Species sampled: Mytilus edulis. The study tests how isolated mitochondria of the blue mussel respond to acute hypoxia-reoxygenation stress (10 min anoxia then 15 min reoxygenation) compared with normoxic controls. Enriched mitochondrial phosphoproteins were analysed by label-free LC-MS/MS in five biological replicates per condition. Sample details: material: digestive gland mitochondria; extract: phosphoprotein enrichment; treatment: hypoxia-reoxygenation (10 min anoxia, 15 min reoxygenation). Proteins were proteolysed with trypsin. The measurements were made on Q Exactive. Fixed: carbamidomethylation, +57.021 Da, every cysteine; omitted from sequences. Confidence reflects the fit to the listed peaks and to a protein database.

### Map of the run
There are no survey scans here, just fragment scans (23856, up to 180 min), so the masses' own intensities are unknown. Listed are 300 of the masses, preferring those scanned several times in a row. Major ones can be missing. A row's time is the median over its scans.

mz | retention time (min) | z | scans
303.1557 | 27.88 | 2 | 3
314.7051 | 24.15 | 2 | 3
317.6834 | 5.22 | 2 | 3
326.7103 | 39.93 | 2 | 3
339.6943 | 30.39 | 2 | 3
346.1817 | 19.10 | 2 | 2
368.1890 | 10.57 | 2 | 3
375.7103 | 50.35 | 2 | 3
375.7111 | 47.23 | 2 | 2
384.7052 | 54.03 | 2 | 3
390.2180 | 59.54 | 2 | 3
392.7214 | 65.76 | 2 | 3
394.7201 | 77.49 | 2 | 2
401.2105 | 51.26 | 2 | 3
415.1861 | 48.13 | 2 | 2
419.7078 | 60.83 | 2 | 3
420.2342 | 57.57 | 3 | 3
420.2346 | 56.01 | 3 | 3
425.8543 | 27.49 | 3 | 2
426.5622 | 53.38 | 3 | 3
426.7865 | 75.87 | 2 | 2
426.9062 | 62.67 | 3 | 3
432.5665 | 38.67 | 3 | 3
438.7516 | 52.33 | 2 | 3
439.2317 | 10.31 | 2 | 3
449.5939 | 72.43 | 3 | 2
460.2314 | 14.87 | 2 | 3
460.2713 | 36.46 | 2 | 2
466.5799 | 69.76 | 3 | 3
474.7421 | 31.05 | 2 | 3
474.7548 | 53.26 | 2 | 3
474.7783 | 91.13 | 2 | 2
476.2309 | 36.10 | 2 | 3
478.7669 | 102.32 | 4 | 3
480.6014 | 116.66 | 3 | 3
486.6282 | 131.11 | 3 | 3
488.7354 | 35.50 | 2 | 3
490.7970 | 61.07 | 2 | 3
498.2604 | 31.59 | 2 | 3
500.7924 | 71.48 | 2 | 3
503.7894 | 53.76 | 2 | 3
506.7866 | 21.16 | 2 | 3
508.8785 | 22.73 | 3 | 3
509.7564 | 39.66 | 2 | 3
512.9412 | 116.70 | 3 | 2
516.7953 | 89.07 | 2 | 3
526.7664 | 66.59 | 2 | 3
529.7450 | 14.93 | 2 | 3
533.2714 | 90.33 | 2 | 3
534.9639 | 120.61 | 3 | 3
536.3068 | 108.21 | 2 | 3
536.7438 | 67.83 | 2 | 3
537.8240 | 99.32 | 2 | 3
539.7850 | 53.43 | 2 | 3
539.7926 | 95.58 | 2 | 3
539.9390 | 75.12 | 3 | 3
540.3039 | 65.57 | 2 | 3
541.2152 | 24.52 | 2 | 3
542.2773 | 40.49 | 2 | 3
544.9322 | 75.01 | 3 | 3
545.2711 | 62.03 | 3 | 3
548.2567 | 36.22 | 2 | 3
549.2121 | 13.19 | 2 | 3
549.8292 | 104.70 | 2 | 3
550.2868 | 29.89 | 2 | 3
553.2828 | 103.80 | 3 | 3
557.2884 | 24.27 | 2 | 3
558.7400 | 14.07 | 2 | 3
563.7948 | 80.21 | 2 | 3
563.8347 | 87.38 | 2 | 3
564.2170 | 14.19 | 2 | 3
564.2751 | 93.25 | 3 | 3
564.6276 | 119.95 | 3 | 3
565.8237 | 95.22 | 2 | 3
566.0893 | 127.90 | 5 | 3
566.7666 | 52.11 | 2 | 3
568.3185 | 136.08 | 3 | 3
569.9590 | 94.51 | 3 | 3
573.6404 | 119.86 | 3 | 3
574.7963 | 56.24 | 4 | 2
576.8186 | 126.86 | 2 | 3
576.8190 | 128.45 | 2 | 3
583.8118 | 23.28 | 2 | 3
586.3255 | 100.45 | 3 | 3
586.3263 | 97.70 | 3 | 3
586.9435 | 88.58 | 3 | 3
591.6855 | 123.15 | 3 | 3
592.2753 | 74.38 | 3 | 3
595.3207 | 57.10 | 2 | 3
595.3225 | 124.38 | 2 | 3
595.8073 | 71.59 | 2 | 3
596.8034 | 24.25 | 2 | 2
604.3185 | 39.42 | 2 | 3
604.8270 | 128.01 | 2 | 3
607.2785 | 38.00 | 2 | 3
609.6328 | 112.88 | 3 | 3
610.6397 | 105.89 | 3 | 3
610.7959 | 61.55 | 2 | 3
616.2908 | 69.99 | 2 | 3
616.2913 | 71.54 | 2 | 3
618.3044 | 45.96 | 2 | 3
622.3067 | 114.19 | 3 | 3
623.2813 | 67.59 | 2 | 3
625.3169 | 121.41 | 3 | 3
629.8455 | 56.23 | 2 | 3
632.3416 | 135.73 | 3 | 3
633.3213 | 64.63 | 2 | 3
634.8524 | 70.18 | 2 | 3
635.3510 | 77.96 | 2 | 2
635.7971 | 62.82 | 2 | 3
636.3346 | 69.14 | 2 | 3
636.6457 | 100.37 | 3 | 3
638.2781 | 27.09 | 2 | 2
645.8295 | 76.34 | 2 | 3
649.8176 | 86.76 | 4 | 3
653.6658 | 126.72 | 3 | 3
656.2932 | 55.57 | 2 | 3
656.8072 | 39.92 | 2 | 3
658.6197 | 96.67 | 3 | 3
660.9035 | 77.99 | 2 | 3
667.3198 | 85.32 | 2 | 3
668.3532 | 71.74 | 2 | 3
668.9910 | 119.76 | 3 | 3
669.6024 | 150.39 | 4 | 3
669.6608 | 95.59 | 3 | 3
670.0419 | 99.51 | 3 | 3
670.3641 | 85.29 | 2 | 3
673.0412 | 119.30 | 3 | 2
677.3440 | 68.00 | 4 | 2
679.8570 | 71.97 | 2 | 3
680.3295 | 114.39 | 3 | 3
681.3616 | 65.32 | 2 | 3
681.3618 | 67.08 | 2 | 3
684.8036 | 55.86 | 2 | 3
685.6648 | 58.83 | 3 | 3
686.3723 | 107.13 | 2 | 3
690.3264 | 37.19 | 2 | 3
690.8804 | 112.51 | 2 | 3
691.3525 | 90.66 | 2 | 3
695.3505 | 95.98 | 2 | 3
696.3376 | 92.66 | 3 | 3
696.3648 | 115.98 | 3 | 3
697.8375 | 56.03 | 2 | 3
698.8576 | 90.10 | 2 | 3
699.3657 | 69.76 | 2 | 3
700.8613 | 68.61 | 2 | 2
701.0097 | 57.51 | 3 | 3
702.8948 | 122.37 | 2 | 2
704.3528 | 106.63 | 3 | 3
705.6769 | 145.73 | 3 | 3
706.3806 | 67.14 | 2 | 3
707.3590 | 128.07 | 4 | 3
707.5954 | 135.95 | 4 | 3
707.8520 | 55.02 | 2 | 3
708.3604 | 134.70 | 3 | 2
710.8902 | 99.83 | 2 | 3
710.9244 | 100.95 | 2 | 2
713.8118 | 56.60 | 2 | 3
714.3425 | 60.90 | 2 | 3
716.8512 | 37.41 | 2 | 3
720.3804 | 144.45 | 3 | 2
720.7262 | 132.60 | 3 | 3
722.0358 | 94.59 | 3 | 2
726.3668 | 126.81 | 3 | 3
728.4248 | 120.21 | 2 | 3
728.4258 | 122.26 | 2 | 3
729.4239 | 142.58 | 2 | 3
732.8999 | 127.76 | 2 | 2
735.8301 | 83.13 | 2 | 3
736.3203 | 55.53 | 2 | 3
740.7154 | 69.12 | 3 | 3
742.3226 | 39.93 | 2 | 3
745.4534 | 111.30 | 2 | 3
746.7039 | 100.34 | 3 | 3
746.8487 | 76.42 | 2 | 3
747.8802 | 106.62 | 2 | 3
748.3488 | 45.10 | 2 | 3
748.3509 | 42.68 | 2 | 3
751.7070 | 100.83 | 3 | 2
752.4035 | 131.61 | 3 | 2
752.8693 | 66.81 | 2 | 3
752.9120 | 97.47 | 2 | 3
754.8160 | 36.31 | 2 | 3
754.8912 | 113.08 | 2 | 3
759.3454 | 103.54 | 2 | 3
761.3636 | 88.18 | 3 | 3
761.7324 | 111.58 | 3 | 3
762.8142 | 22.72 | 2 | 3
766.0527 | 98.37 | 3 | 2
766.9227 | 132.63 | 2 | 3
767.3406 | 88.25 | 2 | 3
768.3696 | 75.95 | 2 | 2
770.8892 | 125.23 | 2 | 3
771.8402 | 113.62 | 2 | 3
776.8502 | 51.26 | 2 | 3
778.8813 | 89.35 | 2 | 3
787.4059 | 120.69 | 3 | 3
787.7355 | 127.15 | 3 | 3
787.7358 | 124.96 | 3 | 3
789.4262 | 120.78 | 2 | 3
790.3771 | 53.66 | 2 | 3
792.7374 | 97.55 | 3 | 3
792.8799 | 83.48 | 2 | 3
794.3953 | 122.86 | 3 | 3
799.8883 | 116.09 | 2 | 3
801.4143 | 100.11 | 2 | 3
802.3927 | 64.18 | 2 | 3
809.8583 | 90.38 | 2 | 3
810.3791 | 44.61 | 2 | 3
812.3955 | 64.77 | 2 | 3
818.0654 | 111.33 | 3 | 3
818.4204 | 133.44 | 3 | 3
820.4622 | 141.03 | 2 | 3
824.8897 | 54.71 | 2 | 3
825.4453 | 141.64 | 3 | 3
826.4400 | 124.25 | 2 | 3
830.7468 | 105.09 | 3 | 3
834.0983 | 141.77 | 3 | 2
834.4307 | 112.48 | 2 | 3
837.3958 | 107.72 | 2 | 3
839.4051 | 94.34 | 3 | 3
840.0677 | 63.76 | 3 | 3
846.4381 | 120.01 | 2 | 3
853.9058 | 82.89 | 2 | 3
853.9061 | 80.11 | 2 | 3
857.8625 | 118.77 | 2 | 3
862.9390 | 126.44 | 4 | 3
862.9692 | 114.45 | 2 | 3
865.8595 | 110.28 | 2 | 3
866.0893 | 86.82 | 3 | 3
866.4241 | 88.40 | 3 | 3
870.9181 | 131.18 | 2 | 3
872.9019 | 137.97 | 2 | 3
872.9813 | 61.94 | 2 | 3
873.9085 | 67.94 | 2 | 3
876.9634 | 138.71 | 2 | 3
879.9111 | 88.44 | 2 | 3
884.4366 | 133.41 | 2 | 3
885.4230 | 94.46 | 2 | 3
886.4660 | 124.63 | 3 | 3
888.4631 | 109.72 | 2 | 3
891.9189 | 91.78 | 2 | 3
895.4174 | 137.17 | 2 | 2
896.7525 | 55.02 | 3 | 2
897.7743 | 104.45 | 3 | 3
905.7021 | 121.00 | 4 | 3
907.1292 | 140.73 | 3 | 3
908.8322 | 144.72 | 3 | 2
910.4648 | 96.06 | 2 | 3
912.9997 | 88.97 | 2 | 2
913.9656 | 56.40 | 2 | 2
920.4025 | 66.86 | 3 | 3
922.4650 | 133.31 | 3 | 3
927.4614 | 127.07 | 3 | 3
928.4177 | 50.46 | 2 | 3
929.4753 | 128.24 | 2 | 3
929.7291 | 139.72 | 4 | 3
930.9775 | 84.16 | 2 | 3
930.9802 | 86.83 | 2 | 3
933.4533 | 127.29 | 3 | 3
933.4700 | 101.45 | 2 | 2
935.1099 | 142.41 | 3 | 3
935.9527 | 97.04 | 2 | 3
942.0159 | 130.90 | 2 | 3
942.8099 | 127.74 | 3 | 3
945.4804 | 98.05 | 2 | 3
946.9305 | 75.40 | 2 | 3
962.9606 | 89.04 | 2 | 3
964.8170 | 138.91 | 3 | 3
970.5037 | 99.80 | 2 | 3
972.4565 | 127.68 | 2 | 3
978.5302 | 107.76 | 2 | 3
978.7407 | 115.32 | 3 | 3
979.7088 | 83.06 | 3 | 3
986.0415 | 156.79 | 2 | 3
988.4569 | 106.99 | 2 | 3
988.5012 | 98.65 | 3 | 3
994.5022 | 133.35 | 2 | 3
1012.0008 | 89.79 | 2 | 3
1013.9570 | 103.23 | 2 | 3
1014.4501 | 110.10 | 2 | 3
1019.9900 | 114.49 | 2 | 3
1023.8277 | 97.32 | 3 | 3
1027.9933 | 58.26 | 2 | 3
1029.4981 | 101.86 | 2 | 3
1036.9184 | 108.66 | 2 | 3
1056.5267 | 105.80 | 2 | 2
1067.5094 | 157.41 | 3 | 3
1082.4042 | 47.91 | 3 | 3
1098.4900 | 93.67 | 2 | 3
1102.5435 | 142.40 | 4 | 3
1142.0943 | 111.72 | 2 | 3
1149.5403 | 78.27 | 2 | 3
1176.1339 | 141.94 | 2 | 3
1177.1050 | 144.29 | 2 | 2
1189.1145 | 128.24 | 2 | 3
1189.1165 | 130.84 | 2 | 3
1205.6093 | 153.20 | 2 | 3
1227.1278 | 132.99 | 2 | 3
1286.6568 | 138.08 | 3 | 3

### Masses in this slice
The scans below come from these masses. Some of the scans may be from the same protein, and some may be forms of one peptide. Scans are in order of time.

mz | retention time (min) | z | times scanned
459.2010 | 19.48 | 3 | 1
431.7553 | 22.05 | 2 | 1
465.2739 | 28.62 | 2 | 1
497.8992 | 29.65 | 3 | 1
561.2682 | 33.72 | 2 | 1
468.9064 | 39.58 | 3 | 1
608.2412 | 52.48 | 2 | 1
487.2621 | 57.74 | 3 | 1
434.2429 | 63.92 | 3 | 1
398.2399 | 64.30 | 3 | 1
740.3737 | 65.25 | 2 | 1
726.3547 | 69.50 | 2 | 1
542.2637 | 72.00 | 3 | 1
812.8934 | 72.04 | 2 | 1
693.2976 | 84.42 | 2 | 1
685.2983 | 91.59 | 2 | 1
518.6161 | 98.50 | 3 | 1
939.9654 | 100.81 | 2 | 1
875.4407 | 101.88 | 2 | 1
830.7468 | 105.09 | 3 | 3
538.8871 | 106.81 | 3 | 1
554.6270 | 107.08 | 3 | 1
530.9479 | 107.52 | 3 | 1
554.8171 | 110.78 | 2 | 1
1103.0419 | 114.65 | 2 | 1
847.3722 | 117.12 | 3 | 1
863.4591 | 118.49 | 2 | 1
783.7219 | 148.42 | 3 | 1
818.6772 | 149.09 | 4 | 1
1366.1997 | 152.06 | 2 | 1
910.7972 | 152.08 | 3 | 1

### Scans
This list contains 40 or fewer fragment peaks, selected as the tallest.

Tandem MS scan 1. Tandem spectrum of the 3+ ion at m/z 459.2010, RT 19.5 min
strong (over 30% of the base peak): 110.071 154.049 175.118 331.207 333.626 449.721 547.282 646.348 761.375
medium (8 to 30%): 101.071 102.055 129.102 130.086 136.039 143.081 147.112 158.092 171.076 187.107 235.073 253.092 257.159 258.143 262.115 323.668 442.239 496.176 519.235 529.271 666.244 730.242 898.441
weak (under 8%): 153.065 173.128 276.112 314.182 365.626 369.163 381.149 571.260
Match: SM[+15.9949]NEHDVSEGVR - secure
Annotated peaks: 102.06 -> imm E; 110.07 -> imm H; 158.09 -> y1-NH3; 171.08 -> b2-CH4SO; 175.12 -> y1; 187.11 -> VS internal; 235.07 -> b2; 253.09 -> HD internal; 257.16 -> y2-NH3; 314.18 -> y3-NH3; 331.21 -> y3; 365.63 -> b6 2+; 381.15 -> NEH internal; 442.24 -> y4-H2O; 449.72 -> y8 2+; 496.18 -> NEHD internal; 529.27 -> y5-H2O; 547.28 -> y5; 571.26 -> y10 2+; 646.35 -> y6; 666.24 -> b6-CH4SO; 730.24 -> b6; 761.38 -> y7; 898.44 -> y8

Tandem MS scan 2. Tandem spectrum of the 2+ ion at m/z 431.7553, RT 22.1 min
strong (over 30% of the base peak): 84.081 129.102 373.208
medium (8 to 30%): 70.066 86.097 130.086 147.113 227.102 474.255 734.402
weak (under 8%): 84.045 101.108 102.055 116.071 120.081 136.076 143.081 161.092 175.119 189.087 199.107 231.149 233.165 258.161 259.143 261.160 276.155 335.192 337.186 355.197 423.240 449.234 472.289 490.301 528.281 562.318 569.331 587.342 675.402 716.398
Match: KFLTPEK - secure
Annotated peaks: 70.07 -> imm P; 84.05 -> imm E-H2O; 84.08 -> imm K-NH3; 86.10 -> imm L/I; 101.11 -> a1; 102.06 -> imm E; 120.08 -> imm F; 129.10 -> y1-H2O; 130.09 -> y1-NH3; 147.11 -> y1; 199.11 -> TP internal; 227.10 -> PE internal; 233.17 -> FL-CO internal; 258.16 -> b2-H2O; 259.14 -> b2-NH3; 261.16 -> FL internal; 276.16 -> y2; 355.20 -> y3-H2O; 373.21 -> y3; 423.24 -> precursor-NH3 2+; 472.29 -> b4-H2O; 474.26 -> y4; 490.30 -> b4; 569.33 -> y5-H2O; 587.34 -> y5; 716.40 -> b6; 734.40 -> y6

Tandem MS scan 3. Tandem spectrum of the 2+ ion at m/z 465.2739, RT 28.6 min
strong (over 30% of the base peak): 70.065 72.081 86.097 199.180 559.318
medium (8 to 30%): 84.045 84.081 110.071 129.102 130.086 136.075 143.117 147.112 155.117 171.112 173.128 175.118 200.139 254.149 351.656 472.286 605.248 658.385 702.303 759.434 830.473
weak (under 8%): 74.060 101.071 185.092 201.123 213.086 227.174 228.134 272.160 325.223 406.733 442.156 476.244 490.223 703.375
Match: VATVSPTVR - secure
Annotated peaks: 70.07 -> imm P; 72.08 -> imm V; 74.06 -> imm T; 143.12 -> a2; 171.11 -> b2; 173.13 -> TV-CO internal; 175.12 -> y1; 185.09 -> SP internal; 201.12 -> TV internal; 228.13 -> y4-NH3 2+; 254.15 -> b3-H2O; 272.16 -> b3; 406.73 -> y8-H2O 2+; 472.29 -> y4; 559.32 -> y5; 658.39 -> y6; 759.43 -> y7; 830.47 -> y8

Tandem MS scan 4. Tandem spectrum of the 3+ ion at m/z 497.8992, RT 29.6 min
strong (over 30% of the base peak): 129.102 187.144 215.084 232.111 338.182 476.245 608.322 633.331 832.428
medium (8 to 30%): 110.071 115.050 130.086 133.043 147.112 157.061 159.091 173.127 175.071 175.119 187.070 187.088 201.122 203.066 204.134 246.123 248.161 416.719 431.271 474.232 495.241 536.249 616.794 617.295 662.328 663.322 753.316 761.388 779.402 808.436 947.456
Match: CVGDLDAQSDKQR - secure
Annotated peaks: 133.04 -> a1; 175.12 -> y1; 232.11 -> a2; 416.72 -> y7 2+; 431.27 -> y3; 474.23 -> y8 2+; 616.79 -> y11 2+; 617.30 -> y11 2+ iso1; 633.33 -> y5; 761.39 -> y6; 832.43 -> y7; 947.46 -> y8

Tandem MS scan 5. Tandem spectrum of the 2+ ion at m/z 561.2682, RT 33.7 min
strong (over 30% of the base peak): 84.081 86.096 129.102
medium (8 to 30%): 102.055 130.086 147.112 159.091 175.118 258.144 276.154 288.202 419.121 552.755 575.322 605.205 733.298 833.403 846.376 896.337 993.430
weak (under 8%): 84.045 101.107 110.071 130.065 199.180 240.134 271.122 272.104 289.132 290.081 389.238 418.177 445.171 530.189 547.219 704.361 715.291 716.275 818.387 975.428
Match: KCEEWIEK - secure
Annotated peaks: 84.05 -> imm E-H2O; 84.08 -> imm K-NH3; 86.10 -> imm L/I; 101.11 -> a1; 102.06 -> imm E; 129.10 -> y1-H2O; 130.09 -> y1-NH3; 147.11 -> y1; 159.09 -> imm W; 258.14 -> y2-H2O; 271.12 -> b2-H2O; 272.10 -> b2-NH3; 276.15 -> y2; 289.13 -> b2; 290.08 -> CE internal; 389.24 -> y3; 418.18 -> b3; 419.12 -> CEE internal; 445.17 -> EEW internal; 530.19 -> b4-NH3; 547.22 -> b4; 552.76 -> precursor-NH3 2+; 575.32 -> y4; 605.21 -> CEEW internal; 704.36 -> y5; 715.29 -> b5-H2O; 716.28 -> b5-NH3; 733.30 -> b5; 818.39 -> a6; 833.40 -> y6; 846.38 -> b6; 975.43 -> b7; 993.43 -> y7

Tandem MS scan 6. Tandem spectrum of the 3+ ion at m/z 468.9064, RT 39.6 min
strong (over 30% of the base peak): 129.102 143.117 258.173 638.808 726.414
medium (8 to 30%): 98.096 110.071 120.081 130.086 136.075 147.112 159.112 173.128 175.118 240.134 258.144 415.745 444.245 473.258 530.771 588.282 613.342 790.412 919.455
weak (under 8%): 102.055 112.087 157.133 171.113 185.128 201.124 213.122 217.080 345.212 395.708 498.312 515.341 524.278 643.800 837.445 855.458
Match: KTDDDSIDALRR - secure
Annotated peaks: 112.09 -> imm R-NH3; 175.12 -> y1; 213.12 -> b2-NH3; 258.17 -> y4 2+; 415.75 -> y7 2+; 473.26 -> y8 2+; 498.31 -> y4-NH3; 515.34 -> y4; 530.77 -> y9 2+; 588.28 -> y10 2+; 613.34 -> y5-NH3; 638.81 -> y11 2+

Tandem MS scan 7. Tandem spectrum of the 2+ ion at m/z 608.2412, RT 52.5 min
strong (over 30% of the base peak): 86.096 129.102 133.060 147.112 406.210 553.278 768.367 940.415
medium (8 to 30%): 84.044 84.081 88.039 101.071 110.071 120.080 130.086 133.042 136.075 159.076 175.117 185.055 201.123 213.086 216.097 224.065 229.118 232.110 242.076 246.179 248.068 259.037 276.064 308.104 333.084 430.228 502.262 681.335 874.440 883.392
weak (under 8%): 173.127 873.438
Match: DCGDSQFCVK - secure
Annotated peaks: 84.04 -> imm Q-NH3; 84.08 -> imm K-NH3; 88.04 -> a1; 101.07 -> imm Q; 120.08 -> imm F; 129.10 -> y1-H2O; 130.09 -> y1-NH3; 133.04 -> imm C(cam); 147.11 -> y1; 216.10 -> SQ internal; 246.18 -> y2; 248.07 -> a2; 276.06 -> b2; 308.10 -> FC internal; 333.08 -> b3; 406.21 -> y3; 553.28 -> y4; 681.34 -> y5; 768.37 -> y6; 883.39 -> y7; 940.42 -> y8

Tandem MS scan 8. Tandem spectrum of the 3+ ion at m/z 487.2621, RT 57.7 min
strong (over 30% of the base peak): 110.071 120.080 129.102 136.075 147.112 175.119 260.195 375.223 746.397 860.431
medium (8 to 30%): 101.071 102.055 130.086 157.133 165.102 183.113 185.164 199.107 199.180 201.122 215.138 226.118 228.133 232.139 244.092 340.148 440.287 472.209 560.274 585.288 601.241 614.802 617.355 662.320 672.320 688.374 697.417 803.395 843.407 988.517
Match: LVQEALDKAQEGR picked at isotope +3 - uncertain; LVQ[+0.9840]EALDKAQEGR picked at isotope +2 - outside chance
The 1 Da shift has two readings: isotope or deamidation.
Annotated peaks, assuming the first: 101.07 -> imm Q; 102.06 -> imm E; 175.12 -> y1; 185.16 -> a2; 232.14 -> y2; 472.21 -> y4-NH3; 560.27 -> y5; 688.37 -> y6; 803.40 -> y7

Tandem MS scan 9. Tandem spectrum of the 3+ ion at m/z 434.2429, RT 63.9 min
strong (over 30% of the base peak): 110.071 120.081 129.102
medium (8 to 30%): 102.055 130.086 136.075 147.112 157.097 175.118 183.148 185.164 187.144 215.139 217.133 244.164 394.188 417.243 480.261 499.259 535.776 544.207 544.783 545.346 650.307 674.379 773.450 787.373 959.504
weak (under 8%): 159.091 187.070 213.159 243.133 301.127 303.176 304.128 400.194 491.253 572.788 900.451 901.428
Match: VLEGEVEKLER - secure
Annotated peaks: 102.06 -> imm E; 175.12 -> y1; 185.16 -> a2; 213.16 -> b2; 417.24 -> y3; 480.26 -> y8 2+; 535.78 -> y9-H2O 2+; 544.78 -> y9 2+; 545.35 -> y4; 674.38 -> y5; 773.45 -> y6; 959.50 -> y8

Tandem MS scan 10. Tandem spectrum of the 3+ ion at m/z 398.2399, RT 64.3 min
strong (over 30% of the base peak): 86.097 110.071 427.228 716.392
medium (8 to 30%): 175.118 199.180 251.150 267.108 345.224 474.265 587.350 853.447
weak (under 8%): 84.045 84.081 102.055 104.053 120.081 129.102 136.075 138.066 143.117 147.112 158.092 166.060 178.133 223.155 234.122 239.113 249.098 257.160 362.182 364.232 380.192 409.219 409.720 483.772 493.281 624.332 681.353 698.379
Match: IILHEIEAVR - secure
Annotated peaks: 84.05 -> imm E-H2O; 86.10 -> imm L/I; 102.06 -> imm E; 110.07 -> imm H; 158.09 -> y1-NH3; 175.12 -> y1; 199.18 -> a2; 223.16 -> LH-CO internal; 239.11 -> HE-CO internal; 249.10 -> HE-H2O internal; 251.15 -> LH internal; 257.16 -> y2-NH3; 267.11 -> HE internal; 345.22 -> y3; 362.18 -> LHE-H2O internal; 364.23 -> ILH internal; 380.19 -> LHE internal; 427.23 -> y7 2+; 474.27 -> y4; 483.77 -> y8 2+; 587.35 -> y5; 698.38 -> y6-H2O; 716.39 -> y6; 853.45 -> y7

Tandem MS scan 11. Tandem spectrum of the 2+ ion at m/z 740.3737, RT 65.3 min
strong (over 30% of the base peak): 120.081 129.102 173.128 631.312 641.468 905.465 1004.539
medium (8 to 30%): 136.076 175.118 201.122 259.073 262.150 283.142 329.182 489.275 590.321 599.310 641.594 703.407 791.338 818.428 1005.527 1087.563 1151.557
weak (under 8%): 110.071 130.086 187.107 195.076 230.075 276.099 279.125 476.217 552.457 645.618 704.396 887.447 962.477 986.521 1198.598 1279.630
Match: TVQM[+15.9949]VSDLTQVSR - secure
Annotated peaks: 173.13 -> a2; 175.12 -> y1; 187.11 -> VS internal; 201.12 -> b2; 262.15 -> y2; 276.10 -> QM[+15.9949] internal; 329.18 -> b3; 476.22 -> b4; 489.28 -> y4; 590.32 -> y5; 631.31 -> y11-H2O 2+; 703.41 -> y6; 818.43 -> y7; 887.45 -> y8-H2O; 905.47 -> y8; 986.52 -> y9-H2O; 1004.54 -> y9; 1087.56 -> y10-CH4SO; 1151.56 -> y10; 1279.63 -> y11

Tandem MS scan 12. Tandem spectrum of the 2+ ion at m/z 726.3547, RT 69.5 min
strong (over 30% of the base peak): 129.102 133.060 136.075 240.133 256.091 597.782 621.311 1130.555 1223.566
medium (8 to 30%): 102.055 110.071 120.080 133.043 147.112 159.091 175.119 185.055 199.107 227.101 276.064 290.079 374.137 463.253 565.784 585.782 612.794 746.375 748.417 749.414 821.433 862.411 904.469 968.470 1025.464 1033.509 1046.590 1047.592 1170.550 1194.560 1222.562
Match: EKPEM[+15.9949]SIPWYR - secure
Annotated peaks: 102.06 -> a1; 136.08 -> imm Y; 159.09 -> imm W; 175.12 -> y1; 240.13 -> b2-H2O; 374.14 -> PEM[+15.9949] internal; 565.78 -> y9-CH4SO 2+; 597.78 -> y9 2+; 621.31 -> y4; 821.43 -> y6; 904.47 -> y7-CH4SO; 968.47 -> y7; 1033.51 -> y8-CH4SO; 1130.56 -> y9-CH4SO; 1194.56 -> y9

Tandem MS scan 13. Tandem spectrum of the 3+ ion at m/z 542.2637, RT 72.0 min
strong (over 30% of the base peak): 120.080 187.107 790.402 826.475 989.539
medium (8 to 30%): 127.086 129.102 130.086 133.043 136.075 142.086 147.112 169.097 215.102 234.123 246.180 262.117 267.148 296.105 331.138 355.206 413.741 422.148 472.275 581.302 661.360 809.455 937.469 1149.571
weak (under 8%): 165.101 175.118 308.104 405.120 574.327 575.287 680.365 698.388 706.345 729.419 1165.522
Match: DVNFCYPTRPEVK - secure
Annotated peaks: 120.08 -> imm F; 129.10 -> y1-H2O; 130.09 -> y1-NH3; 133.04 -> imm C(cam); 136.08 -> imm Y; 147.11 -> y1; 187.11 -> a2; 215.10 -> b2; 234.12 -> NF-CO internal; 246.18 -> y2; 262.12 -> NF internal; 308.10 -> FC internal; 355.21 -> PTR internal; 413.74 -> y7 2+; 422.15 -> NFC internal; 472.28 -> y4; 575.29 -> y9 2+; 581.30 -> PTRPE internal; 680.37 -> PTRPEV internal; 729.42 -> y6; 809.46 -> y7-NH3; 826.48 -> y7; 989.54 -> y8; 1149.57 -> y9

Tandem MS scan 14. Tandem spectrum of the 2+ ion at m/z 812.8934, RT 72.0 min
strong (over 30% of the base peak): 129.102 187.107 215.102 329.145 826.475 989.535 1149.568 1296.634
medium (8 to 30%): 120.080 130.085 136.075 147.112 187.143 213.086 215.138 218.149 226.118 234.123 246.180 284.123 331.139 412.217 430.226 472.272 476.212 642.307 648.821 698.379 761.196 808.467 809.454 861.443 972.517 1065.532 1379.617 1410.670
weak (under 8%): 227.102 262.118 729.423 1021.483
The same neutral mass as scan 13, at another charge and at about the same time. Recurring here: scan 13's b2, y1, y2, y4, y6, y7, y8 and y9.
Match: DVNFCYPTRPEVK - secure
Annotated peaks: 120.08 -> imm F; 129.10 -> y1-H2O; 130.09 -> y1-NH3; 136.08 -> imm Y; 147.11 -> y1; 187.11 -> a2; 215.10 -> b2; 227.10 -> PE internal; 234.12 -> NF-CO internal; 246.18 -> y2; 262.12 -> NF internal; 329.15 -> b3; 472.27 -> y4; 476.21 -> b4; 648.82 -> y10 2+; 729.42 -> y6; 808.47 -> y7-H2O; 809.45 -> y7-NH3; 826.48 -> y7; 972.52 -> y8-NH3; 989.54 -> y8; 1149.57 -> y9; 1296.63 -> y10; 1410.67 -> y11

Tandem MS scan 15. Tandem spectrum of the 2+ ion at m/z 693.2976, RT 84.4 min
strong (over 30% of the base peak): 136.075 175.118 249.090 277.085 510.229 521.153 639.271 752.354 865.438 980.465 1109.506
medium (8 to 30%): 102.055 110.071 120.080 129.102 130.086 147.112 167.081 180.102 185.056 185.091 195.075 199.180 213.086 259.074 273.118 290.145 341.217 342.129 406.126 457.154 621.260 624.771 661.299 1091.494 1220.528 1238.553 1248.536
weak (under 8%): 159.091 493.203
Match: M[+15.9949]EEDLLEGYDR - secure
Annotated peaks: 102.06 -> imm E; 136.08 -> imm Y; 175.12 -> y1; 213.09 -> b2-CH4SO; 249.09 -> a2; 259.07 -> b2-H2O; 273.12 -> y2-NH3; 277.09 -> b2; 290.15 -> y2; 342.13 -> b3-CH4SO; 406.13 -> b3; 457.15 -> b4-CH4SO; 493.20 -> y4-NH3; 510.23 -> y4; 521.15 -> b4; 621.26 -> y5-H2O; 639.27 -> y5; 661.30 -> precursor-CH4SO 2+; 752.35 -> y6; 865.44 -> y7; 980.47 -> y8; 1091.49 -> y9-H2O; 1109.51 -> y9; 1220.53 -> y10-H2O; 1238.55 -> y10

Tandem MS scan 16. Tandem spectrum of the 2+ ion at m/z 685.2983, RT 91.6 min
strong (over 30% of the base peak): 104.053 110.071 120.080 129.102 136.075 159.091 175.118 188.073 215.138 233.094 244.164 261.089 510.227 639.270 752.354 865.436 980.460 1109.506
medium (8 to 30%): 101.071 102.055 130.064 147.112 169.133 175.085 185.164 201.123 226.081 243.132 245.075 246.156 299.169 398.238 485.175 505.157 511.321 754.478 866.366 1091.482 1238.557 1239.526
Compared with scan 15, the neutral mass is about 16.00 Da lighter. Shared peaks include that scan's y1, y4, y5, y6, y7, y8, y9 and y10. Shifted by that mass: that scan's b2 to 261.09, b4 to 505.16.
Match: MEEDLLEGYDR - secure
Annotated peaks: 102.06 -> imm E; 104.05 -> imm M; 136.08 -> imm Y; 175.12 -> y1; 215.14 -> LE-CO internal; 233.09 -> a2; 243.13 -> LE internal; 245.08 -> ED internal; 261.09 -> b2; 505.16 -> b4; 510.23 -> y4; 639.27 -> y5; 752.35 -> y6; 865.44 -> y7; 980.46 -> y8; 1109.51 -> y9; 1238.56 -> y10

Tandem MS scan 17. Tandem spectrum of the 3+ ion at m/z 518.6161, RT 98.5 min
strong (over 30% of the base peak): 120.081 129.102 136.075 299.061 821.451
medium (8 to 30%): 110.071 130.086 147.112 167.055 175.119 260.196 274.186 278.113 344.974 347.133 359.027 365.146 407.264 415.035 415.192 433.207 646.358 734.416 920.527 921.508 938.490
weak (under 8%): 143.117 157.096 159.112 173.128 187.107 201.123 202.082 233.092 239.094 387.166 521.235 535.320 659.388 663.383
Match: GVYNSLVSAQQFIK - secure
Annotated peaks: 120.08 -> imm F; 129.10 -> a2; 130.09 -> y1-NH3; 136.08 -> imm Y; 147.11 -> y1; 157.10 -> b2; 159.11 -> VS-CO internal; 173.13 -> SL-CO internal; 187.11 -> VS internal; 201.12 -> SL internal; 202.08 -> NS internal; 260.20 -> y2; 278.11 -> YN internal; 347.13 -> YNS-H2O internal; 365.15 -> YNS internal; 407.26 -> y3; 415.19 -> SAQQ internal; 521.24 -> b5; 535.32 -> y4; 646.36 -> y5-NH3; 663.38 -> y5; 734.42 -> y6; 821.45 -> y7; 920.53 -> y8

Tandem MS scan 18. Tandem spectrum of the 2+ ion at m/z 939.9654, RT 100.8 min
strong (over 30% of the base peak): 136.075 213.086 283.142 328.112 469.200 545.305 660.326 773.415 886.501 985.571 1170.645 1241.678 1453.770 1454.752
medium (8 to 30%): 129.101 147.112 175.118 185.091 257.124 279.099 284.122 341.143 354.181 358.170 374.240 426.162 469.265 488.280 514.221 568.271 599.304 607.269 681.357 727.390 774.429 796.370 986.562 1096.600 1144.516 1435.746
Match: FYDPDAGQVLLDGNNIK - secure
Annotated peaks: 129.10 -> y1-H2O; 136.08 -> imm Y; 147.11 -> y1; 185.09 -> DP-CO internal; 213.09 -> DP internal; 257.12 -> AGQ internal; 279.10 -> YD internal; 283.14 -> a2; 284.12 -> PDA internal; 328.11 -> DPD internal; 341.14 -> PDAG internal; 374.24 -> y3; 426.16 -> b3; 469.20 -> PDAGQ internal; 488.28 -> y4; 545.31 -> y5; 568.27 -> PDAGQV internal; 660.33 -> y6; 727.39 -> y14 2+; 773.42 -> y7; 886.50 -> y8; 985.57 -> y9; 1096.60 -> y10-NH3; 1170.65 -> y11; 1241.68 -> y12; 1435.75 -> y14-H2O; 1453.77 -> y14

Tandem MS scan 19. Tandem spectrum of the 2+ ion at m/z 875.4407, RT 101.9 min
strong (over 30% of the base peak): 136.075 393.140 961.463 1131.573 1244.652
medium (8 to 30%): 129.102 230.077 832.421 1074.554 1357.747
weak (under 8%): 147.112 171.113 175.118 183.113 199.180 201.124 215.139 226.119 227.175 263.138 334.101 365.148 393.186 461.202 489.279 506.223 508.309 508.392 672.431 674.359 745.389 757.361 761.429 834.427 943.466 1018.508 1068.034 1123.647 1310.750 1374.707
Match: NDYLLGIESANASINR - secure
Annotated peaks: 136.08 -> imm Y; 171.11 -> LG internal; 175.12 -> y1; 183.11 -> SI-H2O internal; 199.18 -> LL-CO internal; 201.12 -> SI internal; 227.18 -> LL internal; 230.08 -> b2; 365.15 -> a3; 393.14 -> b3; 489.28 -> y4; 506.22 -> b4; 674.36 -> y6; 745.39 -> y7; 832.42 -> y8; 943.47 -> y9-H2O; 961.46 -> y9; 1074.55 -> y10; 1131.57 -> y11; 1244.65 -> y12; 1357.75 -> y13

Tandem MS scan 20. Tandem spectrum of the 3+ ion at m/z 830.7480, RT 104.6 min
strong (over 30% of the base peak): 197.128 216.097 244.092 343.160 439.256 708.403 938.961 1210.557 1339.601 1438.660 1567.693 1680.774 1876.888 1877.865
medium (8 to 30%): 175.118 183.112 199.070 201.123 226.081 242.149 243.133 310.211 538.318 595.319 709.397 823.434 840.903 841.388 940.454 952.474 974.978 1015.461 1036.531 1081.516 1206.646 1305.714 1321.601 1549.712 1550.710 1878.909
Match: NEVVTAPVLEVEEEEDLYKER - secure
Annotated peaks: 175.12 -> y1; 183.11 -> VT-H2O internal; 197.13 -> PV internal; 201.12 -> VT internal; 216.10 -> a2; 226.08 -> b2-H2O; 243.13 -> LE internal; 244.09 -> b2; 310.21 -> PVL internal; 343.16 -> b3; 439.26 -> PVLE internal; 595.32 -> y4; 708.40 -> y5; 823.43 -> y6; 840.90 -> y13 2+; 938.96 -> y15 2+; 952.47 -> y7; 1081.52 -> y8; 1210.56 -> y9; 1321.60 -> y10-H2O; 1339.60 -> y10; 1438.66 -> y11; 1549.71 -> y12-H2O; 1550.71 -> y12-H2O iso1; 1567.69 -> y12

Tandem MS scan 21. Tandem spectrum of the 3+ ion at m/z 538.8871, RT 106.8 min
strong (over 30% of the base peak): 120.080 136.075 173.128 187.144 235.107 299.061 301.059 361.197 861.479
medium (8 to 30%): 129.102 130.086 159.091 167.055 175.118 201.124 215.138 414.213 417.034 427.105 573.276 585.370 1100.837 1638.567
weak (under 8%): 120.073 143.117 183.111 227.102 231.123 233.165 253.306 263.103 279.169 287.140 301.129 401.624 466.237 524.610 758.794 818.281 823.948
Match: unassigned

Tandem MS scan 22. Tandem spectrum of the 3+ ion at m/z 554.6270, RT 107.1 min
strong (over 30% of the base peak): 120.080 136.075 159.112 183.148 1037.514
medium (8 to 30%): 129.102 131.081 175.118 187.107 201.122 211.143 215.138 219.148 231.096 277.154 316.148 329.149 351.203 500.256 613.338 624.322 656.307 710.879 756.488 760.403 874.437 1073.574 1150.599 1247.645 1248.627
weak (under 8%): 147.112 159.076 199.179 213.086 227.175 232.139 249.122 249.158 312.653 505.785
Match: SVEVPIYNFITHSR - secure
Annotated peaks: 120.08 -> imm F; 136.08 -> imm Y; 159.11 -> a2; 175.12 -> y1; 183.15 -> PI-CO internal; 187.11 -> b2; 211.14 -> PI internal; 215.14 -> IT internal; 249.16 -> IY-CO internal; 277.15 -> IY internal; 316.15 -> b3; 500.26 -> y4; 613.34 -> y5; 624.32 -> y10 2+; 760.40 -> y6; 874.44 -> y7; 1037.51 -> y8; 1150.60 -> y9; 1247.65 -> y10

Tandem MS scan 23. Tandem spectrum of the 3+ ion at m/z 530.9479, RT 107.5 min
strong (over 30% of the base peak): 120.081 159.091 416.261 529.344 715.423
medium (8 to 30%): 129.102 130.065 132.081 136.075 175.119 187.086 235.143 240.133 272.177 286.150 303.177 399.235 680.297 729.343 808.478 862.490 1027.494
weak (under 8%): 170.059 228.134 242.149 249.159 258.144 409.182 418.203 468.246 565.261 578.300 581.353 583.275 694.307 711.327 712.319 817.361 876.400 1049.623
Match: EKLDNEFWLLQR - secure
Annotated peaks: 120.08 -> imm F; 159.09 -> imm W; 175.12 -> y1; 240.13 -> b2-H2O; 242.15 -> LQ internal; 258.14 -> b2; 286.15 -> y2-NH3; 303.18 -> y2; 399.24 -> y3-NH3; 416.26 -> y3; 468.25 -> b4-H2O; 529.34 -> y4; 583.28 -> b5-NH3; 711.33 -> b6-H2O; 712.32 -> b6-NH3; 715.42 -> y5; 729.34 -> b6; 862.49 -> y6; 876.40 -> b7

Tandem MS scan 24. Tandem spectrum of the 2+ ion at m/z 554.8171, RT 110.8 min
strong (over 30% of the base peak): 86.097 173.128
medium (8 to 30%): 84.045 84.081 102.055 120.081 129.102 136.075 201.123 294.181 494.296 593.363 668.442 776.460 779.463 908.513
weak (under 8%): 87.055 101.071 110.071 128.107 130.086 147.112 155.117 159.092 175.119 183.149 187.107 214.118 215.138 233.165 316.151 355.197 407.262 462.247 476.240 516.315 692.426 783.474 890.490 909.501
Match: SLESVVSIFK - secure
Annotated peaks: 84.05 -> imm E-H2O; 84.08 -> imm K-NH3; 86.10 -> imm L/I; 102.06 -> imm E; 120.08 -> imm F; 129.10 -> y1-H2O; 130.09 -> y1-NH3; 147.11 -> y1; 173.13 -> a2; 187.11 -> SV internal; 201.12 -> b2; 294.18 -> y2; 316.15 -> ESV internal; 407.26 -> y3; 494.30 -> y4; 593.36 -> y5; 692.43 -> y6; 779.46 -> y7; 890.49 -> y8-H2O; 908.51 -> y8

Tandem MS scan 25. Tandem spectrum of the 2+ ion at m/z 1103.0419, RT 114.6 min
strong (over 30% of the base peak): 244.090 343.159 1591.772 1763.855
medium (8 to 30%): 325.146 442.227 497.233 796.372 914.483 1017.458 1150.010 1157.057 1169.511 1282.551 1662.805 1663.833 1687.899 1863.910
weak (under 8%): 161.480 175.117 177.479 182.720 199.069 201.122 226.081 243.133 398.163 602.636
Against scan 20, the neutral mass is about 285.15 Da lighter. The peaks in common include scan 20's b2 and b3. Shifted by that mass: scan 20's y8 to 796.37 (y6 here), y12 to 1282.55 (y10 here).
Match: NEVVTAPVLEVEEEEDLYK - probable
Annotated peaks: 201.12 -> VT internal; 226.08 -> b2-H2O; 243.13 -> LE internal; 244.09 -> b2; 325.15 -> b3-H2O; 343.16 -> b3; 442.23 -> b4; 796.37 -> y6; 1282.55 -> y10; 1591.77 -> y13; 1662.81 -> y14; 1763.86 -> y15

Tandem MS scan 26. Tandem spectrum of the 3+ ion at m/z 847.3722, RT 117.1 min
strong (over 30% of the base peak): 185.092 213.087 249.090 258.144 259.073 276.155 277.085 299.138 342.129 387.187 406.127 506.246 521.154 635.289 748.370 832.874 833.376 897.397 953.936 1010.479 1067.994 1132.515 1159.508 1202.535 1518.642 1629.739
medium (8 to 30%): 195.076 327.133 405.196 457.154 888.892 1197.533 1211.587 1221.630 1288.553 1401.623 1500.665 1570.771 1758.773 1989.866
Against scan 15, this peptide measures about 1154.51 Da heavier. Recurring here: that scan's b2, b3 and b4.
Match: M[+15.9949]EEDLLEGYDRDYFLETEEK - secure
Annotated peaks: 213.09 -> b2-CH4SO; 249.09 -> a2; 258.14 -> y2-H2O; 259.07 -> b2-H2O; 276.16 -> y2; 277.09 -> b2; 342.13 -> b3-CH4SO; 387.19 -> y3-H2O; 405.20 -> y3; 406.13 -> b3; 457.15 -> b4-CH4SO; 506.25 -> y4; 521.15 -> b4; 635.29 -> y5; 748.37 -> y6; 832.87 -> y13 2+; 833.38 -> y13 2+ iso1; 897.40 -> y14 2+; 953.94 -> y15 2+; 1010.48 -> y16 2+; 1067.99 -> y17 2+; 1132.52 -> y18 2+

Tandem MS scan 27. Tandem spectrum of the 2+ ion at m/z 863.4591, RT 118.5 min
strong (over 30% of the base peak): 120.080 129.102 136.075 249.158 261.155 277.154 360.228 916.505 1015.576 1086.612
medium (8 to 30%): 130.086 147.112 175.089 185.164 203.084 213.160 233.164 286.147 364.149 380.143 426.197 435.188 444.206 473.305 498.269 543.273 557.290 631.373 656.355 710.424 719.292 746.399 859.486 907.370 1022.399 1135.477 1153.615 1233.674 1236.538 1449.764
Match: IYTDFAVGLDSAIVNK - secure
Annotated peaks: 120.08 -> imm F; 129.10 -> y1-H2O; 130.09 -> y1-NH3; 136.08 -> imm Y; 147.11 -> y1; 185.16 -> IV-CO internal; 213.16 -> IV internal; 249.16 -> a2; 261.16 -> y2; 277.15 -> b2; 360.23 -> y3; 364.15 -> TDF internal; 380.14 -> YTD internal; 435.19 -> TDFA internal; 473.31 -> y4; 631.37 -> y6; 746.40 -> y7; 859.49 -> y8; 916.51 -> y9; 1015.58 -> y10; 1086.61 -> y11; 1233.67 -> y12; 1449.76 -> y14

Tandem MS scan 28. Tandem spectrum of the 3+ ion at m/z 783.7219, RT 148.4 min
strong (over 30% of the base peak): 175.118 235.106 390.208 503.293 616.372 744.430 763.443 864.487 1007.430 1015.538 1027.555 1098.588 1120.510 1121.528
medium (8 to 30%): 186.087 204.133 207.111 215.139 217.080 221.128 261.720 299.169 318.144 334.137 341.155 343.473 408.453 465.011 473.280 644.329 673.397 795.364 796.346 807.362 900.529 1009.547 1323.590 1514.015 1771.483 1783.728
Match: AEDESFKEALMAYTFLLTNR - secure
Annotated peaks: 175.12 -> y1; 207.11 -> SF-CO internal; 215.14 -> LT internal; 217.08 -> ES internal; 235.11 -> SF internal; 390.21 -> y3; 503.29 -> y4; 616.37 -> y5; 763.44 -> y6; 864.49 -> y7; 1007.43 -> b9; 1009.55 -> y8-H2O; 1027.56 -> y8; 1098.59 -> y9; 1120.51 -> b10

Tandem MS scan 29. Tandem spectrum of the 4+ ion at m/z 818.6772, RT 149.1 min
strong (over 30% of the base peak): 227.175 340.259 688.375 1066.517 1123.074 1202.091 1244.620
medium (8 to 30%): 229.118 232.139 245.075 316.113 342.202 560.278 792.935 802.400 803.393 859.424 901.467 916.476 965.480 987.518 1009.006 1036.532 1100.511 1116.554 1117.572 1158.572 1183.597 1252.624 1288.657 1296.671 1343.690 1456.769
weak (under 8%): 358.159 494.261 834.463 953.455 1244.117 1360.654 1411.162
Match: ILLLDEATSALDSESEKLVQEALDKAQEGR - secure
Annotated peaks: 227.18 -> b2; 229.12 -> LD internal; 232.14 -> y2; 245.08 -> DE internal; 316.11 -> DEA internal; 340.26 -> b3; 342.20 -> LLD internal; 358.16 -> LDE internal; 494.26 -> y9 2+; 560.28 -> y5; 688.38 -> y6; 792.94 -> y14 2+; 803.39 -> y7; 916.48 -> y8; 965.48 -> y17 2+; 987.52 -> y9; 1009.01 -> y18 2+; 1066.52 -> y19 2+; 1116.55 -> y10; 1123.07 -> y20 2+; 1158.57 -> y21 2+; 1202.09 -> y22 2+; 1244.12 -> y23-NH3 2+; 1244.62 -> y11; 1252.62 -> y23 2+; 1343.69 -> y12; 1456.77 -> y13

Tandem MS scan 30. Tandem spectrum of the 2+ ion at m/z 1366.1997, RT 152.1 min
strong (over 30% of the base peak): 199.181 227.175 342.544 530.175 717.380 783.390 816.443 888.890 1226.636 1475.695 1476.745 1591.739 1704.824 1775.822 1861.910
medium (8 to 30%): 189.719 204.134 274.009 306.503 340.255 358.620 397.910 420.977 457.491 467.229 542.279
Match: ILLLDEATSALDSESENIVQEALEK picked at isotope +1 - probable; ILLLDEATSALDSESEN[+0.9840]IVQEALEK - outside chance
The 1 Da shift has two readings: isotope or deamidation.
Annotated peaks, assuming the first: 199.18 -> a2; 227.18 -> b2; 340.26 -> b3; 717.38 -> y6; 816.44 -> y7; 1475.70 -> y13; 1861.91 -> y17

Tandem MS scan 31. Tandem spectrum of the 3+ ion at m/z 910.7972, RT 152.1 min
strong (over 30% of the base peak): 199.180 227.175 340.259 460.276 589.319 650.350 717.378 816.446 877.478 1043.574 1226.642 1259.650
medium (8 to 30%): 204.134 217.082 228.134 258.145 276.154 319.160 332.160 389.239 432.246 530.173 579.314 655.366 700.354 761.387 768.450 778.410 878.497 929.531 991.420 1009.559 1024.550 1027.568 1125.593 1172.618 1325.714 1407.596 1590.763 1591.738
Match: ILLLDEATSALDSESENIVQEALEK - probable
Annotated peaks: 199.18 -> a2; 217.08 -> SE internal; 227.18 -> b2; 228.13 -> NI internal; 258.15 -> y2-H2O; 276.15 -> y2; 340.26 -> b3; 389.24 -> y3; 460.28 -> y4; 589.32 -> y5; 700.35 -> y6-NH3; 717.38 -> y6; 768.45 -> b7; 816.45 -> y7; 929.53 -> y8; 1009.56 -> b10-H2O; 1027.57 -> b10; 1043.57 -> y9; 1172.62 -> y10; 1259.65 -> y11; 1590.76 -> y14

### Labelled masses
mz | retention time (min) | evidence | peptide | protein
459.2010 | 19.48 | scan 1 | SM[+15.9949]NEHDVSEGVR | Transmembrane protein 143 (A0A8S3SL11)
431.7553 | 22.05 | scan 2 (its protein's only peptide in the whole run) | KFLTPEK | Uncharacterized protein (A0A8S3TJ10) (rests on one peptide)
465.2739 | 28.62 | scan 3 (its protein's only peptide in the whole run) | VATVSPTVR | MALT1 (A0A8S3QXJ7) (rests on one peptide)
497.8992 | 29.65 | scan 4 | CVGDLDAQSDKQR | SRGAP (A0A8S3SW40)
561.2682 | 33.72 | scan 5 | KCEEWIEK | Transmembrane protein 143 (A0A8S3SL11)
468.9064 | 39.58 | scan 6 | KTDDDSIDALRR | Uncharacterized protein (A0A8S3TJJ4)
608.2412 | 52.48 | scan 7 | DCGDSQFCVK | Protein sleepless (A0A8S3V218)
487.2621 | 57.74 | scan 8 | LVQEALDKAQEGR picked at isotope +3 (only a guess) | ABCB1 (A0A8S3SN35), if the peptide is right
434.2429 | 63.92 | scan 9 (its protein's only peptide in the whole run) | VLEGEVEKLER | Transforming acidic coiled-coil-containing protein 1 (A0A8S3V5Q7) (rests on one peptide)
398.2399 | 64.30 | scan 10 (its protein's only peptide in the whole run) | IILHEIEAVR | Anoctamin (A0A8S3RFU4) (rests on one peptide)
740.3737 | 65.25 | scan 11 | TVQM[+15.9949]VSDLTQVSR | Eukaryotic translation initiation factor 3 subunit F (A0A8S3QMD8)
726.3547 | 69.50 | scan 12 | EKPEM[+15.9949]SIPWYR | Transmembrane protein 143 (A0A8S3SL11)
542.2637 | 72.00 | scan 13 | DVNFCYPTRPEVK | ABCB1 (A0A8S3SN35)
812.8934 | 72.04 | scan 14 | DVNFCYPTRPEVK | ABCB1 (A0A8S3SN35)
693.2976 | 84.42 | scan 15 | M[+15.9949]EEDLLEGYDR | Transmembrane protein 143 (A0A8S3SL11)
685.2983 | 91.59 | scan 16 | MEEDLLEGYDR | Transmembrane protein 143 (A0A8S3SL11)
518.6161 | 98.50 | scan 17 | GVYNSLVSAQQFIK | ABCB1 (A0A8S3SN35)
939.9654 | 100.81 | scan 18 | FYDPDAGQVLLDGNNIK | ABCB1 (A0A8S3SN35)
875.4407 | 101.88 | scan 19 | NDYLLGIESANASINR | SRGAP (A0A8S3SW40)
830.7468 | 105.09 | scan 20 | NEVVTAPVLEVEEEEDLYKER | Transmembrane protein 143 (A0A8S3SL11)
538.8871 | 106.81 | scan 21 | unassigned | -
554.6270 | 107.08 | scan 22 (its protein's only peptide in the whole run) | SVEVPIYNFITHSR | Uridine kinase (A0A8S3Q9B0) (rests on one peptide)
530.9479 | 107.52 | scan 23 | EKLDNEFWLLQR | Transmembrane protein 143 (A0A8S3SL11)
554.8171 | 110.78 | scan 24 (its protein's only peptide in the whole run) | SLESVVSIFK | chitin synthase (A0A8S3SGY3) (rests on one peptide)
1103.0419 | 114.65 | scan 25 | NEVVTAPVLEVEEEEDLYK | Transmembrane protein 143 (A0A8S3SL11)
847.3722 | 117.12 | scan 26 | M[+15.9949]EEDLLEGYDRDYFLETEEK | Transmembrane protein 143 (A0A8S3SL11)
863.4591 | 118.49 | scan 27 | IYTDFAVGLDSAIVNK | Transmembrane protein 143 (A0A8S3SL11)
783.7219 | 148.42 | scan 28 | AEDESFKEALMAYTFLLTNR | Transmembrane protein 143 (A0A8S3SL11)
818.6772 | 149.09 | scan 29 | ILLLDEATSALDSESEKLVQEALDKAQEGR | ABCB1 (A0A8S3SN35)
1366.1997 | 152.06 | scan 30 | ILLLDEATSALDSESENIVQEALEK picked at isotope +1 | ABCB1 (A0A8S3SN35)
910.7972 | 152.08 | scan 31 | ILLLDEATSALDSESENIVQEALEK | ABCB1 (A0A8S3SN35)

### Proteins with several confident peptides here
- Scans 1, 5, 12, 15, 16, 20, 23, 25, 26, 27 and 28: 10 peptides of Transmembrane protein 143 (MEDL_32206, A0A8S3SL11). These scans cover residues 57-77, 104-119, 150-161, 182-193, 212-222, 366-385, 412-419 and 472-491 of its 505 residues.
- Scans 4 and 19: 2 peptides of SRGAP (MEDL_34424, A0A8S3SW40). These scans cover residues 215-230 and 279-291 of its 396 residues.
- Scans 13, 14, 17, 18, 29, 30 and 31: 5 peptides of ABCB1 (MEDL_34698, A0A8S3SN35). These scans cover residues 258-274, 366-390, 864-876, 1020-1049 and 1089-1102 of its 1102 residues. Scan 8 may belong here too.